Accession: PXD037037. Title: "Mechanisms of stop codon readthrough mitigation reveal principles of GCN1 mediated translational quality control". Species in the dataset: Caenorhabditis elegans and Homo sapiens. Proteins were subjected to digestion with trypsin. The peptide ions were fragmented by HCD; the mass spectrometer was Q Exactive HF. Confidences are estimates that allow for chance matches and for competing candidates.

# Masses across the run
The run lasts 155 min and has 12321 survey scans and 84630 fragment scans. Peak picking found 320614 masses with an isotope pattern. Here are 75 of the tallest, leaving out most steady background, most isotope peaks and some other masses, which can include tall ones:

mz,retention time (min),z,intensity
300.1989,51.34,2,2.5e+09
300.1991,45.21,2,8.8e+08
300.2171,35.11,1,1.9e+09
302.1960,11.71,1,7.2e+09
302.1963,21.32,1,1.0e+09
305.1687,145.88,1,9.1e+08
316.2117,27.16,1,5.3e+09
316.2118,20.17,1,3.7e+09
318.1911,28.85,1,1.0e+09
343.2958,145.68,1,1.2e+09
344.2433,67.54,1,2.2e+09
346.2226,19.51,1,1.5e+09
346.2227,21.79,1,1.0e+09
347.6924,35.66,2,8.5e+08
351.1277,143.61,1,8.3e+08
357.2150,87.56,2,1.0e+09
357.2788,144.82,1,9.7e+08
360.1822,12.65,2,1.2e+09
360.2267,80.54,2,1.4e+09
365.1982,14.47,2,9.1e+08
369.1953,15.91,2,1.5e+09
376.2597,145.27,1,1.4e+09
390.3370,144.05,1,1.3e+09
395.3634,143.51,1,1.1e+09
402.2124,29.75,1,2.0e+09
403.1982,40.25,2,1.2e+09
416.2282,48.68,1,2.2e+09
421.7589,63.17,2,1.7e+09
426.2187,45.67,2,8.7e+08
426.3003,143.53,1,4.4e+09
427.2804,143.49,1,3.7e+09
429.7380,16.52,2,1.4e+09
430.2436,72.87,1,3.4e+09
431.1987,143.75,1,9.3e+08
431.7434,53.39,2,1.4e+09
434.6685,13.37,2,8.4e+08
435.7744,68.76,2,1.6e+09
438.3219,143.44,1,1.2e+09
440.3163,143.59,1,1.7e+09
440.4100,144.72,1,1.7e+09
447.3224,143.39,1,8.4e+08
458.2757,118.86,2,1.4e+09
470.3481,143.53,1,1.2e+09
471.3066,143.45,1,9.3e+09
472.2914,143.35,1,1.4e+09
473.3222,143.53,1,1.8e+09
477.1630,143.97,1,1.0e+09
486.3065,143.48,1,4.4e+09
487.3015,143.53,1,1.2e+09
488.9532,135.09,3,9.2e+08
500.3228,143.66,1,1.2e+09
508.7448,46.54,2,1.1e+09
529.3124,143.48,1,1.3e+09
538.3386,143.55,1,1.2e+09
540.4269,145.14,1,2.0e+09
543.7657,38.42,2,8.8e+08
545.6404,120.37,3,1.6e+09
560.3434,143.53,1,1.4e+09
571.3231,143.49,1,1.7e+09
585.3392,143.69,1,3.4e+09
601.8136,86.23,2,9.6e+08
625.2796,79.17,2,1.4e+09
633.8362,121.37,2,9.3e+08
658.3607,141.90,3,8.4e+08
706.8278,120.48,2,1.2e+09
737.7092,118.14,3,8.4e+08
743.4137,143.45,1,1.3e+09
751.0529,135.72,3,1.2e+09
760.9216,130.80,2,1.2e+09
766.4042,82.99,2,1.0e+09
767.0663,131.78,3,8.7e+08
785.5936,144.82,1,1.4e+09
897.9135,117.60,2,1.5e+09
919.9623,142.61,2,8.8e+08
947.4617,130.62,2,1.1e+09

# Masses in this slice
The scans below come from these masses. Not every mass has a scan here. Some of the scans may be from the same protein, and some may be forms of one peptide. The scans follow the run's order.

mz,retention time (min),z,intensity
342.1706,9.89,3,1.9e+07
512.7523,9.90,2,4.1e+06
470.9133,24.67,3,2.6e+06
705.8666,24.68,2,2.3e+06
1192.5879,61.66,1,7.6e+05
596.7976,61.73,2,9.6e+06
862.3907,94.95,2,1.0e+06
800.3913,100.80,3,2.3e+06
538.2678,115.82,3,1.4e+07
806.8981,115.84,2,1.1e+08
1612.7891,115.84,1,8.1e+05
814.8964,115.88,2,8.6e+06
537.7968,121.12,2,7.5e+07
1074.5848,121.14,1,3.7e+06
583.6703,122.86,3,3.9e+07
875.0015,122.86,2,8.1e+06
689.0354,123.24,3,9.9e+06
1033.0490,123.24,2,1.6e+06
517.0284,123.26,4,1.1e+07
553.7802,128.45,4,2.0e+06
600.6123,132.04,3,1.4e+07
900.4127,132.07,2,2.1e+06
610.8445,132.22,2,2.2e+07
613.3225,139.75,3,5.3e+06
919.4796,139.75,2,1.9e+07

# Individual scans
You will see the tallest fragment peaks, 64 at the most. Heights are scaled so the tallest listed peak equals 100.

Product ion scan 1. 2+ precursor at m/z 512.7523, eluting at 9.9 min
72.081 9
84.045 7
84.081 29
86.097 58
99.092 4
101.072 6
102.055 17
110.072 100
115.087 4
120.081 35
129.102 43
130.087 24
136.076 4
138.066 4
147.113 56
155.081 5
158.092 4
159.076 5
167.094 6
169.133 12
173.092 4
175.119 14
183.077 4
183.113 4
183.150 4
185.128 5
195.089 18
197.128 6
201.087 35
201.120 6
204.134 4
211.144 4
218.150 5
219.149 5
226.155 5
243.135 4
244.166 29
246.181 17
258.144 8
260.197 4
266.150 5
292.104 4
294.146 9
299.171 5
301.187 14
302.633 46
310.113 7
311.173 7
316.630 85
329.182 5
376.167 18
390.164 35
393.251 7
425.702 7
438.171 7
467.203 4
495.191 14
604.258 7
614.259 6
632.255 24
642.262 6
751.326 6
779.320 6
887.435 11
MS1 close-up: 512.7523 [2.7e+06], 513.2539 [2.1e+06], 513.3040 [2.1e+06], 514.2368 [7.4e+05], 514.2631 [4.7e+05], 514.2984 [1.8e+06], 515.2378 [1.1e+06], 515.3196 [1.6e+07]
Plausible peptides: {"HGDQGHFVK": "99%"}
Ion assignments: imm(V) at 72.081, imm(Q-NH3) at 84.045, imm(K-NH3) at 84.081, imm(Q) at 101.072, imm(H) at 110.072, imm(F) at 120.081, y1-H2O at 129.102, y1-NH3 at 130.087, y1 at 147.113, a2 at 167.094, b2 at 195.089, y2 at 246.181, b3-H2O at 292.104, b3 at 310.113, b6++ at 316.630, b7++ at 390.164, y3 at 393.251, b4 at 438.171, b5 at 495.191, a6 at 604.258, b6 at 632.255, a7 at 751.326, b7 at 779.320, y8 at 887.435

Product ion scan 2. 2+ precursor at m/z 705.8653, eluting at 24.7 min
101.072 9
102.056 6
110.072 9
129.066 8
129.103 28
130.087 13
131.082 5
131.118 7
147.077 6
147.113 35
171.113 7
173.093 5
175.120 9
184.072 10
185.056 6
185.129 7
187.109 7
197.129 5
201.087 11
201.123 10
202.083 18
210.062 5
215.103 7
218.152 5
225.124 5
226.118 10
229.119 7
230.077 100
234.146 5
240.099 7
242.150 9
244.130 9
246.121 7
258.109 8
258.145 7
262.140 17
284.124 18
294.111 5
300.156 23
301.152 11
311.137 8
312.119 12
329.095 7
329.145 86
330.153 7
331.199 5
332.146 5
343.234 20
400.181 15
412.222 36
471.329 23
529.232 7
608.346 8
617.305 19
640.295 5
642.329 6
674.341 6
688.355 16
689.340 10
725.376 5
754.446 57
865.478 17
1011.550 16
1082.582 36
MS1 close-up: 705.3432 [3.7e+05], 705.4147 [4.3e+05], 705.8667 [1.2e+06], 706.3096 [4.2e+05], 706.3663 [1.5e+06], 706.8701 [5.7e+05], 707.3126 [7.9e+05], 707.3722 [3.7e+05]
Plausible peptides: {"NDVAEQPADKPVK": "99%"}
Ion assignments: imm(Q) at 101.072, imm(E) at 102.056, y1-H2O at 129.103, y1-NH3 at 130.087, y1 at 147.113, int(VA) at 171.113, int(AE-CO) at 173.093, int(DV-CO) at 187.109, int(PV) at 197.129, int(AE) at 201.087, a2 at 202.083, int(DV) at 215.103, int(QP) at 226.118, b2 at 230.077, int(EQ-H2O) at 240.099, int(DK) at 244.130, int(EQ) at 258.109, int(PAD) at 284.124, int(VAE) at 300.156, a3 at 301.152, b3-H2O at 311.137, b3-NH3 at 312.119, b3 at 329.145, y3 at 343.234, b4 at 400.181, int(PADK) at 412.222, y4 at 471.329, y7 at 754.446, y8-NH3 at 865.478, y9 at 1011.550, y10 at 1082.582

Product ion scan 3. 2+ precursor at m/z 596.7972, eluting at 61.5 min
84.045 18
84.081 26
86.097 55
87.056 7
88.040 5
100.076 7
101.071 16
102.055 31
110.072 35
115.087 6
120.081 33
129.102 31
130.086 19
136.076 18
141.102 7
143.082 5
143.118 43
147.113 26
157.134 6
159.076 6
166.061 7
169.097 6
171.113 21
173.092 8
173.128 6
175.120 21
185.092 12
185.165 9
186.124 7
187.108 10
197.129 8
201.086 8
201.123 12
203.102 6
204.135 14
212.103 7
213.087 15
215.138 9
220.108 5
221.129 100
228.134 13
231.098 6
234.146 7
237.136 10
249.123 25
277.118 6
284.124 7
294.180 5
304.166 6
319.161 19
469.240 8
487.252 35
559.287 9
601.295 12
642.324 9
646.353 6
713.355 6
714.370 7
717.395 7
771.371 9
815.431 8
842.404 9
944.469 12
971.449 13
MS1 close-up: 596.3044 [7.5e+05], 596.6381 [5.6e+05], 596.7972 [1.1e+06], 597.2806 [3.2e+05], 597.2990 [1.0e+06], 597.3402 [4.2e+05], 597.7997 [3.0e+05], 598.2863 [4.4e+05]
Plausible peptides: {"TFETINPAN(+0.98)GK": "99%"}
Ion assignments: imm(E-H2O) at 84.045, imm(K-NH3) at 84.081, imm(L/I) at 86.097, imm(N) at 87.056, imm(E) at 102.055, imm(F) at 120.081, y1-H2O at 129.102, y1-NH3 at 130.086, int(PA-CO) at 141.102, y1 at 147.113, int(PA) at 169.097, y2-H2O at 186.124, y2-NH3 at 187.108, int(TI-H2O) at 197.129, int(ET-CO) at 203.102, y2 at 204.135, int(NP) at 212.103, int(ET-H2O) at 213.087, int(TI) at 215.138, a2 at 221.129, int(IN) at 228.134, int(ET) at 231.098, b2 at 249.123, int(FE) at 277.118, int(PAN(+0.98)) at 284.124, y3 at 319.161, y5 at 487.252, y6 at 601.295, y7 at 714.370, y8 at 815.431, y9 at 944.469, b9-H2O at 971.449

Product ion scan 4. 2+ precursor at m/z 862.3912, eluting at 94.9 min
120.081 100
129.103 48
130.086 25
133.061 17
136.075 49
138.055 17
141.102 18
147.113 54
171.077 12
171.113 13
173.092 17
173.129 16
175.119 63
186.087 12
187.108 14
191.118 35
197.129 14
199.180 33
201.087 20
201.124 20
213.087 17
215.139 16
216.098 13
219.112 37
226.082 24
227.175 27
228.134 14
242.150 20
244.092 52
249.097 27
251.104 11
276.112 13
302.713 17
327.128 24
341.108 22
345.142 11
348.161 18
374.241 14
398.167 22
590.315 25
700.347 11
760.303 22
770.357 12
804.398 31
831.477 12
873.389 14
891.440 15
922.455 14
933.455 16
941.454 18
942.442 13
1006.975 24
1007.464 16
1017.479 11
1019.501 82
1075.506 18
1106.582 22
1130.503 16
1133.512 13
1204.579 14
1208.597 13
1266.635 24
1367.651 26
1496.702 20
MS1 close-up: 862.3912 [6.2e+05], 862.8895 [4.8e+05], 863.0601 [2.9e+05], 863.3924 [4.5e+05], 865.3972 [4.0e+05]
Plausible peptides: none found

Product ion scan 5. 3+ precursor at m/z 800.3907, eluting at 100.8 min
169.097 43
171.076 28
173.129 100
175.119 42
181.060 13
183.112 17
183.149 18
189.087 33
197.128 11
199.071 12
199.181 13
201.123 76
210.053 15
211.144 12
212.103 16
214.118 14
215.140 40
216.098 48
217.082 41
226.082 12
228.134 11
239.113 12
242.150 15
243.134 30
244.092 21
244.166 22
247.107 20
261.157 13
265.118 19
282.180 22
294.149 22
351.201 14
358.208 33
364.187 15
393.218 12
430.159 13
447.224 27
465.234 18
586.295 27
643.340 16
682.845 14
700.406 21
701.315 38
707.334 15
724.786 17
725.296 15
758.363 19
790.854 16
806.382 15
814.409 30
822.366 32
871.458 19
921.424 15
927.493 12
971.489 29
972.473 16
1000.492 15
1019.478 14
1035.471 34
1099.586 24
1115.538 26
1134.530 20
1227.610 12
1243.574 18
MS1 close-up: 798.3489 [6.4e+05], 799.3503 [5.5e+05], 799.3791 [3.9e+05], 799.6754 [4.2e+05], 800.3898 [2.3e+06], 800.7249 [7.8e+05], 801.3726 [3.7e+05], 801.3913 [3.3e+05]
Plausible peptides: {"TDTNEDIFVHQTAIIN(+0.98)NNPNK": "95%"}
Ion assignments: a2 at 189.087, b2-H2O at 199.071, b2 at 217.082, y2 at 261.157, y3 at 358.208, y5 at 586.295, y12++ at 682.845, y6 at 701.315, y7 at 814.409, y8 at 927.493, b9 at 1035.471, y10 at 1099.586, y11 at 1227.610

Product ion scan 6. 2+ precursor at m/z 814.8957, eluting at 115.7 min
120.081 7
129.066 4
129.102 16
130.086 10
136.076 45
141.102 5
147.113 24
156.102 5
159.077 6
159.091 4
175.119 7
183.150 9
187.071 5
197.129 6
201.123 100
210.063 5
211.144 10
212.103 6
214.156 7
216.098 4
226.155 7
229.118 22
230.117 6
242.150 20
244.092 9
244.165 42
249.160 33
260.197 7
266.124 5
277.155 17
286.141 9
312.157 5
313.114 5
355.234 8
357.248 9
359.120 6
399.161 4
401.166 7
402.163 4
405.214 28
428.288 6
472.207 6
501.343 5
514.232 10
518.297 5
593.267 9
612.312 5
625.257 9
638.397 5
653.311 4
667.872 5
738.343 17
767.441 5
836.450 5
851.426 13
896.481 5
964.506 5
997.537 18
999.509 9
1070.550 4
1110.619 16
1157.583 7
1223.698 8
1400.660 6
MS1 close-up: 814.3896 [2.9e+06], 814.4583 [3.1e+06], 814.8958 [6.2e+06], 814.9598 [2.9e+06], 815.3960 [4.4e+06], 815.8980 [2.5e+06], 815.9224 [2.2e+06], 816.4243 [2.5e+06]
Plausible peptides: no confident match

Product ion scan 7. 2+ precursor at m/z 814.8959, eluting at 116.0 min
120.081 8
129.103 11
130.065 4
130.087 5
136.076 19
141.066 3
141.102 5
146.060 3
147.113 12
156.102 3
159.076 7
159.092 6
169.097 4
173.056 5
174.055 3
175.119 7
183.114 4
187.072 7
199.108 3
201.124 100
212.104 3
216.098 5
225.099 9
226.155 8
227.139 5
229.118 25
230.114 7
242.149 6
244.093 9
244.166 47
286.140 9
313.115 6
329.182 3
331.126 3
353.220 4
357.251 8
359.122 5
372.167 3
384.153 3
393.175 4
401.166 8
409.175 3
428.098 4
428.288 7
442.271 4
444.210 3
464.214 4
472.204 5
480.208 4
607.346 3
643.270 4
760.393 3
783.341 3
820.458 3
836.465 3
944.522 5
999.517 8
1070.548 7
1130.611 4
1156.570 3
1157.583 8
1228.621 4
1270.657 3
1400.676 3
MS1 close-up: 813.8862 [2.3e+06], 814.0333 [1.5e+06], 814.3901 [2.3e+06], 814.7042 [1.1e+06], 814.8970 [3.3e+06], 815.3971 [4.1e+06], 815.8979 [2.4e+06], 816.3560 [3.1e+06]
Plausible peptides: no confident match

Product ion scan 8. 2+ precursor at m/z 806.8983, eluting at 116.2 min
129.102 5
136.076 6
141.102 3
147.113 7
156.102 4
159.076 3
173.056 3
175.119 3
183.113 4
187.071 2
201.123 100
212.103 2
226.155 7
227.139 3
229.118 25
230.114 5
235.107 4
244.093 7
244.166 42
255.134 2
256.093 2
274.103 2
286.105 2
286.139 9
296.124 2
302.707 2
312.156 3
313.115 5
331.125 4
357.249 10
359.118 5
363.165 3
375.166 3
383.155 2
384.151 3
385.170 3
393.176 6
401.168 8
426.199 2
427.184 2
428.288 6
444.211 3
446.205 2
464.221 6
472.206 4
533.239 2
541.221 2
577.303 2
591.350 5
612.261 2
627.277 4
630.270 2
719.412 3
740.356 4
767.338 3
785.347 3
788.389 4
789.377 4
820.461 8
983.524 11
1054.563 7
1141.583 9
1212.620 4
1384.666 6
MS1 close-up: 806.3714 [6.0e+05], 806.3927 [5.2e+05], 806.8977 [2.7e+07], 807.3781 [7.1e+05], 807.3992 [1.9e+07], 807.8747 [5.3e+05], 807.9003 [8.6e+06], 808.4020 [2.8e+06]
Plausible peptides: {"DIGDASAYTQYALPK": "99%"}
Ion assignments: y1-H2O at 129.102, imm(Y) at 136.076, y1 at 147.113, int(AS) at 159.076, int(GD) at 173.056, int(DA) at 187.071, a2 at 201.123, int(TQ-H2O) at 212.103, y2-H2O at 226.155, y2-NH3 at 227.139, b2 at 229.118, int(TQ) at 230.114, int(AY) at 235.107, int(GDA) at 244.093, y2 at 244.166, int(DAS-H2O) at 256.093, int(DAS) at 274.103, b3 at 286.139, int(GDAS) at 331.125, y3 at 357.249, int(QYA) at 363.165, int(YTQ-H2O) at 375.166, b4-H2O at 383.155, int(YTQ) at 393.176, b4 at 401.168, y4 at 428.288, a5 at 444.211, b5 at 472.206, b6-H2O at 541.221, y5 at 591.350, b7-H2O at 612.261, b7 at 630.270, y6 at 719.412, y7 at 820.461, y8 at 983.524, y9 at 1054.563, y10 at 1141.583, y11 at 1212.620, y13 at 1384.666

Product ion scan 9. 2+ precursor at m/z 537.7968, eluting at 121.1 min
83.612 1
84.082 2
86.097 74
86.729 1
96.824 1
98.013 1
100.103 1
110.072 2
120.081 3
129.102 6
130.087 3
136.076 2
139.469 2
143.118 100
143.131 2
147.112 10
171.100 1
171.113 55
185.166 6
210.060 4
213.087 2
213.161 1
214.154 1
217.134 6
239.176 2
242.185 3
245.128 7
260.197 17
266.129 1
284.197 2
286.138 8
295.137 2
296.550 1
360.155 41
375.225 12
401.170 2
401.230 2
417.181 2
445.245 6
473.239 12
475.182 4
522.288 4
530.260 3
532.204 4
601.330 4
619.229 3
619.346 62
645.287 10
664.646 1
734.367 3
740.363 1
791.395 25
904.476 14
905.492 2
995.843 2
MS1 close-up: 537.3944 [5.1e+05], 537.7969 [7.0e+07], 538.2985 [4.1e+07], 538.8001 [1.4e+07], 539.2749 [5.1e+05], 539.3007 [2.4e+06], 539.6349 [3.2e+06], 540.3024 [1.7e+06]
Plausible peptides: {"AVIGDPFDLK": "99%"}
Ion assignments: imm(K-NH3) at 84.082, imm(L/I) at 86.097, imm(F) at 120.081, y1-H2O at 129.102, y1-NH3 at 130.087, a2 at 143.118, y1 at 147.112, b2 at 171.113, int(VI-CO) at 185.166, int(DP) at 213.087, int(VI) at 213.161, int(PF-CO) at 217.134, y2-H2O at 242.185, int(PF) at 245.128, y2 at 260.197, b3 at 284.197, int(IGD) at 286.138, int(DPF) at 360.155, y3 at 375.225, int(PFDL) at 473.239, int(DPFD) at 475.182, y4 at 522.288, y5-H2O at 601.330, y5 at 619.346, y6 at 734.367, y7 at 791.395, y8 at 904.476

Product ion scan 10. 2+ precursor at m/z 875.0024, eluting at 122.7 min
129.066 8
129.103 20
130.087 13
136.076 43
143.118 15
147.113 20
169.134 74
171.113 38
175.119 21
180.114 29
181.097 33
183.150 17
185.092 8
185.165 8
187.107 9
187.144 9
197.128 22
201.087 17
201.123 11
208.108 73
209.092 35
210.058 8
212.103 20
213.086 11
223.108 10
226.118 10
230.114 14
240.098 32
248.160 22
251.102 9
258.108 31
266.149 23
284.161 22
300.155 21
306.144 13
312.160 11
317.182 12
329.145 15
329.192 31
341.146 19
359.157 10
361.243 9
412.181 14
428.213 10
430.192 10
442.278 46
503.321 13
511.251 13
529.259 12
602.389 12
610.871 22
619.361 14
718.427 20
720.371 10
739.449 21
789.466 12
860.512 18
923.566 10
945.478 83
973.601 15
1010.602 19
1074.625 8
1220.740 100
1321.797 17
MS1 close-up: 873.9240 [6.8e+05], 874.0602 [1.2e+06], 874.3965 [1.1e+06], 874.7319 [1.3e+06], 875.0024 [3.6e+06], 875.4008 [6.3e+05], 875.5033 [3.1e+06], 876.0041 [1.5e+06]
Plausible peptides: {"VAEQTPLSALHVAALTK": "99%"}
Ion assignments: y1-H2O at 129.103, y1-NH3 at 130.087, a2 at 143.118, y1 at 147.113, b2 at 171.113, y2 at 248.160, b3 at 300.155, int(AEQ) at 329.145, int(EQT-H2O) at 341.146, int(EQT) at 359.157, y3 at 361.243, b4 at 428.213, int(AEQT) at 430.192, y5 at 503.321, b5-H2O at 511.251, b5 at 529.259, y6 at 602.389, y12++ at 610.871, y7 at 739.449, y9 at 923.566, y10 at 1010.602, y12 at 1220.740, y13 at 1321.797

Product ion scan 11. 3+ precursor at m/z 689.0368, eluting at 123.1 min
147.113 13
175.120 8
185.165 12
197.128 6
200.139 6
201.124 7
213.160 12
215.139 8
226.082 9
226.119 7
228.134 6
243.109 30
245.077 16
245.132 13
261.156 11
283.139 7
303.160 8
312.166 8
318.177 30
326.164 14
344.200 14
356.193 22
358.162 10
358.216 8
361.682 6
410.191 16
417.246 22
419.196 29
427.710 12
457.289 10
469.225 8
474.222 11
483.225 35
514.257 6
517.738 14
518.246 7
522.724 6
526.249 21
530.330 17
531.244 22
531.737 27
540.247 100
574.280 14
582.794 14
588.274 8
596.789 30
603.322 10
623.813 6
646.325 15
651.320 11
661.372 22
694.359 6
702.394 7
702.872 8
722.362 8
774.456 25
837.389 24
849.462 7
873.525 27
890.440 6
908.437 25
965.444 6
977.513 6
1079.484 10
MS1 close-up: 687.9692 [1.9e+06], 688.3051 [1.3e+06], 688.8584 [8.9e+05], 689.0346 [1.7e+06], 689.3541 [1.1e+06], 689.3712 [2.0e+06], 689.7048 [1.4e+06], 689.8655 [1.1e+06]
Plausible peptides: {"ELRDHADQNIVIMLVGNK": "99%"}
Ion assignments: y1 at 147.113, int(IV-CO) at 185.165, int(NI-CO) at 200.139, int(IV) at 213.160, a2 at 215.139, int(NI) at 228.134, int(QN) at 243.109, int(IM) at 245.132, y2 at 261.156, y3 at 318.177, b5++ at 326.164, int(VIM) at 344.200, int(QNI) at 356.193, int(IML) at 358.216, b6++ at 361.682, b7-H2O++ at 410.191, y4 at 417.246, b7++ at 419.196, b8-H2O++ at 474.222, b8++ at 483.225, b4 at 514.257, y5 at 530.330, b9-H2O++ at 531.244, b9-NH3++ at 531.737, b9++ at 540.247, b10-NH3++ at 588.274, b10++ at 596.789, b11++ at 646.325, b5 at 651.320, y6 at 661.372, b12-NH3++ at 694.359, b12++ at 702.872, b6 at 722.362, y7 at 774.456, b7 at 837.389, y8 at 873.525, b8 at 965.444, b9 at 1079.484

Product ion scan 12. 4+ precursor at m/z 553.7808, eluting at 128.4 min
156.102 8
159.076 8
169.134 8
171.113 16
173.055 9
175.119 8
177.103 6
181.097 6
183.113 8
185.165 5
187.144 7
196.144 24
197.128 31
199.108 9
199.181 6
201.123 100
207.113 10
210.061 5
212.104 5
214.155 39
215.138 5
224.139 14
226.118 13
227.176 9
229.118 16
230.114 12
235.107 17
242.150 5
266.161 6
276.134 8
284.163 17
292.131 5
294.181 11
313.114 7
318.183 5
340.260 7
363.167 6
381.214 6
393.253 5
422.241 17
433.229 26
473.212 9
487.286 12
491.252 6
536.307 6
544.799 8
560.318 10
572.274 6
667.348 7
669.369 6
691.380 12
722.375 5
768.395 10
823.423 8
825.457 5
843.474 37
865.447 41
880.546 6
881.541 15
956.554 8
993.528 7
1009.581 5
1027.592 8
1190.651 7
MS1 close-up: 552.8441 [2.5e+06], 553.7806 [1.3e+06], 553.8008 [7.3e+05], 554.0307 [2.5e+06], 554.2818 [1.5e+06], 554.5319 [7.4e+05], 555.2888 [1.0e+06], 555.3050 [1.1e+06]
Plausible peptides: {"DIGDASAYTQYALPK(+58.01)LYHK": "40%", "none of these": "60%"}
Ion assignments: a2 at 201.123, int(ASA-H2O) at 212.104, b2 at 229.118, int(ASA) at 230.114, y2-H2O at 266.161, int(QYA) at 363.167, y6++ at 422.241, y4 at 560.318, y6 at 843.474, y7 at 956.554, y8 at 1027.592, y9 at 1190.651

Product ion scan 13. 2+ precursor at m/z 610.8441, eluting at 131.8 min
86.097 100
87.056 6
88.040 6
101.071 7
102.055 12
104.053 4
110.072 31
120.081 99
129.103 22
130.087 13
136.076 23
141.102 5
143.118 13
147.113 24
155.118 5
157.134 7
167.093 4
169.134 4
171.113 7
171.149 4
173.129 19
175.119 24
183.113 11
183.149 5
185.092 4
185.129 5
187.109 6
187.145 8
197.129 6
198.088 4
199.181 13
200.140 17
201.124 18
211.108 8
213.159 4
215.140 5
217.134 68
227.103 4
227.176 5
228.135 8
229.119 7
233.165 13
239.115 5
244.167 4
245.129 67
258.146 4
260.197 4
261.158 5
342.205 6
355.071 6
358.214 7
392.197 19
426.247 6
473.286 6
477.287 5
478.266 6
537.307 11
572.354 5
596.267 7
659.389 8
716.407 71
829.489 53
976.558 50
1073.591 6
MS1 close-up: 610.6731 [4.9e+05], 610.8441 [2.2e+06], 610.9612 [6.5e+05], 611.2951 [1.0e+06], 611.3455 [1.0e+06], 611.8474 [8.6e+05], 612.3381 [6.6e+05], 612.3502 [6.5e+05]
Plausible peptides: {"FPFIGSVQAVR": "99%"}
Ion assignments: imm(L/I) at 86.097, imm(Q) at 101.071, imm(F) at 120.081, int(IG-CO) at 143.118, int(IG) at 171.113, y1 at 175.119, int(SV) at 187.109, int(VQ-CO) at 200.140, a2 at 217.134, int(VQ) at 228.135, int(FI-CO) at 233.165, b2 at 245.129, int(IGS) at 258.146, int(FI) at 261.158, int(PFI) at 358.214, b3 at 392.197, y4 at 473.286, y10++ at 537.307, y5 at 572.354, y6 at 659.389, y7 at 716.407, y8 at 829.489, y9 at 976.558

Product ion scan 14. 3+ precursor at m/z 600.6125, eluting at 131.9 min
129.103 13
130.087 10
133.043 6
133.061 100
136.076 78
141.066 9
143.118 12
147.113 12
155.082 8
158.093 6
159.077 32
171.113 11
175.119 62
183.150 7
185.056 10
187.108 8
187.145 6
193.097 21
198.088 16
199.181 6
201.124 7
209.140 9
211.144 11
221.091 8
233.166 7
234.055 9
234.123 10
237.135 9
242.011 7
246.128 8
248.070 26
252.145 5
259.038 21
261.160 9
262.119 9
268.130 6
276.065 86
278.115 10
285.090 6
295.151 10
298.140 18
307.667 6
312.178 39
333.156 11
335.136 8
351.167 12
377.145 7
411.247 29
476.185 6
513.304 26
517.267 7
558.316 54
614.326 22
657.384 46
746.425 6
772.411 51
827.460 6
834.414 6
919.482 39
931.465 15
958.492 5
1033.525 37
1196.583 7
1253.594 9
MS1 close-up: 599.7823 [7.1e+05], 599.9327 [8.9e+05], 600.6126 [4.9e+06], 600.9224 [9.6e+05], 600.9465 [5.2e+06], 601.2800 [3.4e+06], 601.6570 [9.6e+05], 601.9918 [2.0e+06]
Plausible peptides: {"DC(+57.02)LGTGYNFDVFVHR": "99%"}
Ion assignments: imm(C(cam)) at 133.043, imm(Y) at 136.076, int(GT-H2O) at 141.066, int(LG-CO) at 143.118, y1-NH3 at 158.093, int(GT) at 159.077, int(LG) at 171.113, y1 at 175.119, int(GY-CO) at 193.097, int(VH-CO) at 209.140, int(GY) at 221.091, int(NF-CO) at 234.123, int(VH) at 237.135, a2 at 248.070, int(NF) at 262.119, b2 at 276.065, int(YN) at 278.115, y2-NH3 at 295.151, y2 at 312.178, int(GYN) at 335.136, int(NFD) at 377.145, y3 at 411.247, y8++ at 517.267, y4 at 558.316, y5 at 657.384, y6 at 772.411, y7 at 919.482, y8 at 1033.525, y9 at 1196.583

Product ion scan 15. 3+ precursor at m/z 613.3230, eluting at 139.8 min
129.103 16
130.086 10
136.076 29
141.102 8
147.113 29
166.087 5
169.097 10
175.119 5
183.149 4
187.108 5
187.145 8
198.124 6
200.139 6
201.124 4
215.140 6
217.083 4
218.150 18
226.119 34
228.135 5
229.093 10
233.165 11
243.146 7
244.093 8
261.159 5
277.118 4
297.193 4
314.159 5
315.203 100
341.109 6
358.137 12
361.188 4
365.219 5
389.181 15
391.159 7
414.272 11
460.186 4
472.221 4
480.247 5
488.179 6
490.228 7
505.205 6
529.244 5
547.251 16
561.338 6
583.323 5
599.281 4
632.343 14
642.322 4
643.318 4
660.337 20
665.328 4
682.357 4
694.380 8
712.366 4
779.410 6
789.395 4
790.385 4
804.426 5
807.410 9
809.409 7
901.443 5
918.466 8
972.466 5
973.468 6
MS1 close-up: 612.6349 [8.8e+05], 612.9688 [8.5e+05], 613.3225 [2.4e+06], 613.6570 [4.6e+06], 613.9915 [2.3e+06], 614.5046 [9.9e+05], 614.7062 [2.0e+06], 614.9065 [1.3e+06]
Plausible peptides: {"PQYTGIFINNEFVPAK": "99%"}
Ion assignments: y1-H2O at 129.103, y1-NH3 at 130.086, imm(Y) at 136.076, int(PA-CO) at 141.102, y1 at 147.113, int(PA) at 169.097, a2 at 198.124, y2-H2O at 200.139, y2-NH3 at 201.124, y2 at 218.150, b2 at 226.119, int(IN) at 228.135, int(NN) at 229.093, int(IF-CO) at 233.165, int(NE) at 244.093, int(IF) at 261.159, int(EF) at 277.118, y3-H2O at 297.193, y3 at 315.203, int(NNE) at 358.137, a3 at 361.188, b3 at 389.181, int(NEF) at 391.159, y4 at 414.272, b4-H2O at 472.221, b4 at 490.228, int(NNEF) at 505.205, b5-H2O at 529.244, b5 at 547.251, y5 at 561.338, a6 at 632.343, b6-H2O at 642.322, b6-NH3 at 643.318, b6 at 660.337, a7 at 779.410, b7-H2O at 789.395, b7-NH3 at 790.385, y7 at 804.426, b7 at 807.410, y8-NH3 at 901.443, y8 at 918.466

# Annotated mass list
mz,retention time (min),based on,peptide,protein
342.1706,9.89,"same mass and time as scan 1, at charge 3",HGDQGHFVK,alh-1
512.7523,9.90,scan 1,HGDQGHFVK,alh-1
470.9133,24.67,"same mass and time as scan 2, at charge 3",NDVAEQPADKPVK,cey-1
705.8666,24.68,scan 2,NDVAEQPADKPVK,cey-1
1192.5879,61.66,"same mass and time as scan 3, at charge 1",TFETINPAN(+0.98)GK,alh-1
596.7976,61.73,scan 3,TFETINPAN(+0.98)GK,alh-1
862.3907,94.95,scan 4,no label,-
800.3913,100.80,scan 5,TDTNEDIFVHQTAIIN(+0.98)NNPNK,cey-1
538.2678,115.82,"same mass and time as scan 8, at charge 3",DIGDASAYTQYALPK,rps-26
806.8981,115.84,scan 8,DIGDASAYTQYALPK,rps-26
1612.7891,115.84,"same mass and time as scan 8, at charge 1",DIGDASAYTQYALPK,rps-26
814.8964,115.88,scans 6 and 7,no label,-
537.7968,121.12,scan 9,AVIGDPFDLK,alh-1
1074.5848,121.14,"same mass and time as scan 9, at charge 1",AVIGDPFDLK,alh-1
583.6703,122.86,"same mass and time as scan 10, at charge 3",VAEQTPLSALHVAALTK,alh-1
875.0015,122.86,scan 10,VAEQTPLSALHVAALTK,alh-1
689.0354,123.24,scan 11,ELRDHADQNIVIMLVGNK,rab-11.1
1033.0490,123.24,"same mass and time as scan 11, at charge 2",ELRDHADQNIVIMLVGNK,rab-11.1
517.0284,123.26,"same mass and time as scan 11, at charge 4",ELRDHADQNIVIMLVGNK,rab-11.1
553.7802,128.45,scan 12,DIGDASAYTQYALPK(+58.01)LYHK (only a guess),"rps-26, if the peptide is right"
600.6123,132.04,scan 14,DC(+57.02)LGTGYNFDVFVHR,nuo-1
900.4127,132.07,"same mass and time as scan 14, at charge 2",DC(+57.02)LGTGYNFDVFVHR,nuo-1
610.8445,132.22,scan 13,FPFIGSVQAVR,ttr-18
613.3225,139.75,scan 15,PQYTGIFINNEFVPAK,alh-1
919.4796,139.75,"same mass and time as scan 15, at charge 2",PQYTGIFINNEFVPAK,alh-1

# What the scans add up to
- Scans 1, 3, 9, 10 and 15: 5 peptides of Aldehyde dehydrogenase domain-containing protein (alh-1, Q20780). These scans cover residues 27-42, 46-56, 203-219, 339-348 and 384-392 of its 510 residues.
- Scans 2 and 5: 2 peptides of CSD domain-containing protein (cey-1, O62213). These scans cover residues 5-17 and 40-60 of its 208 residues.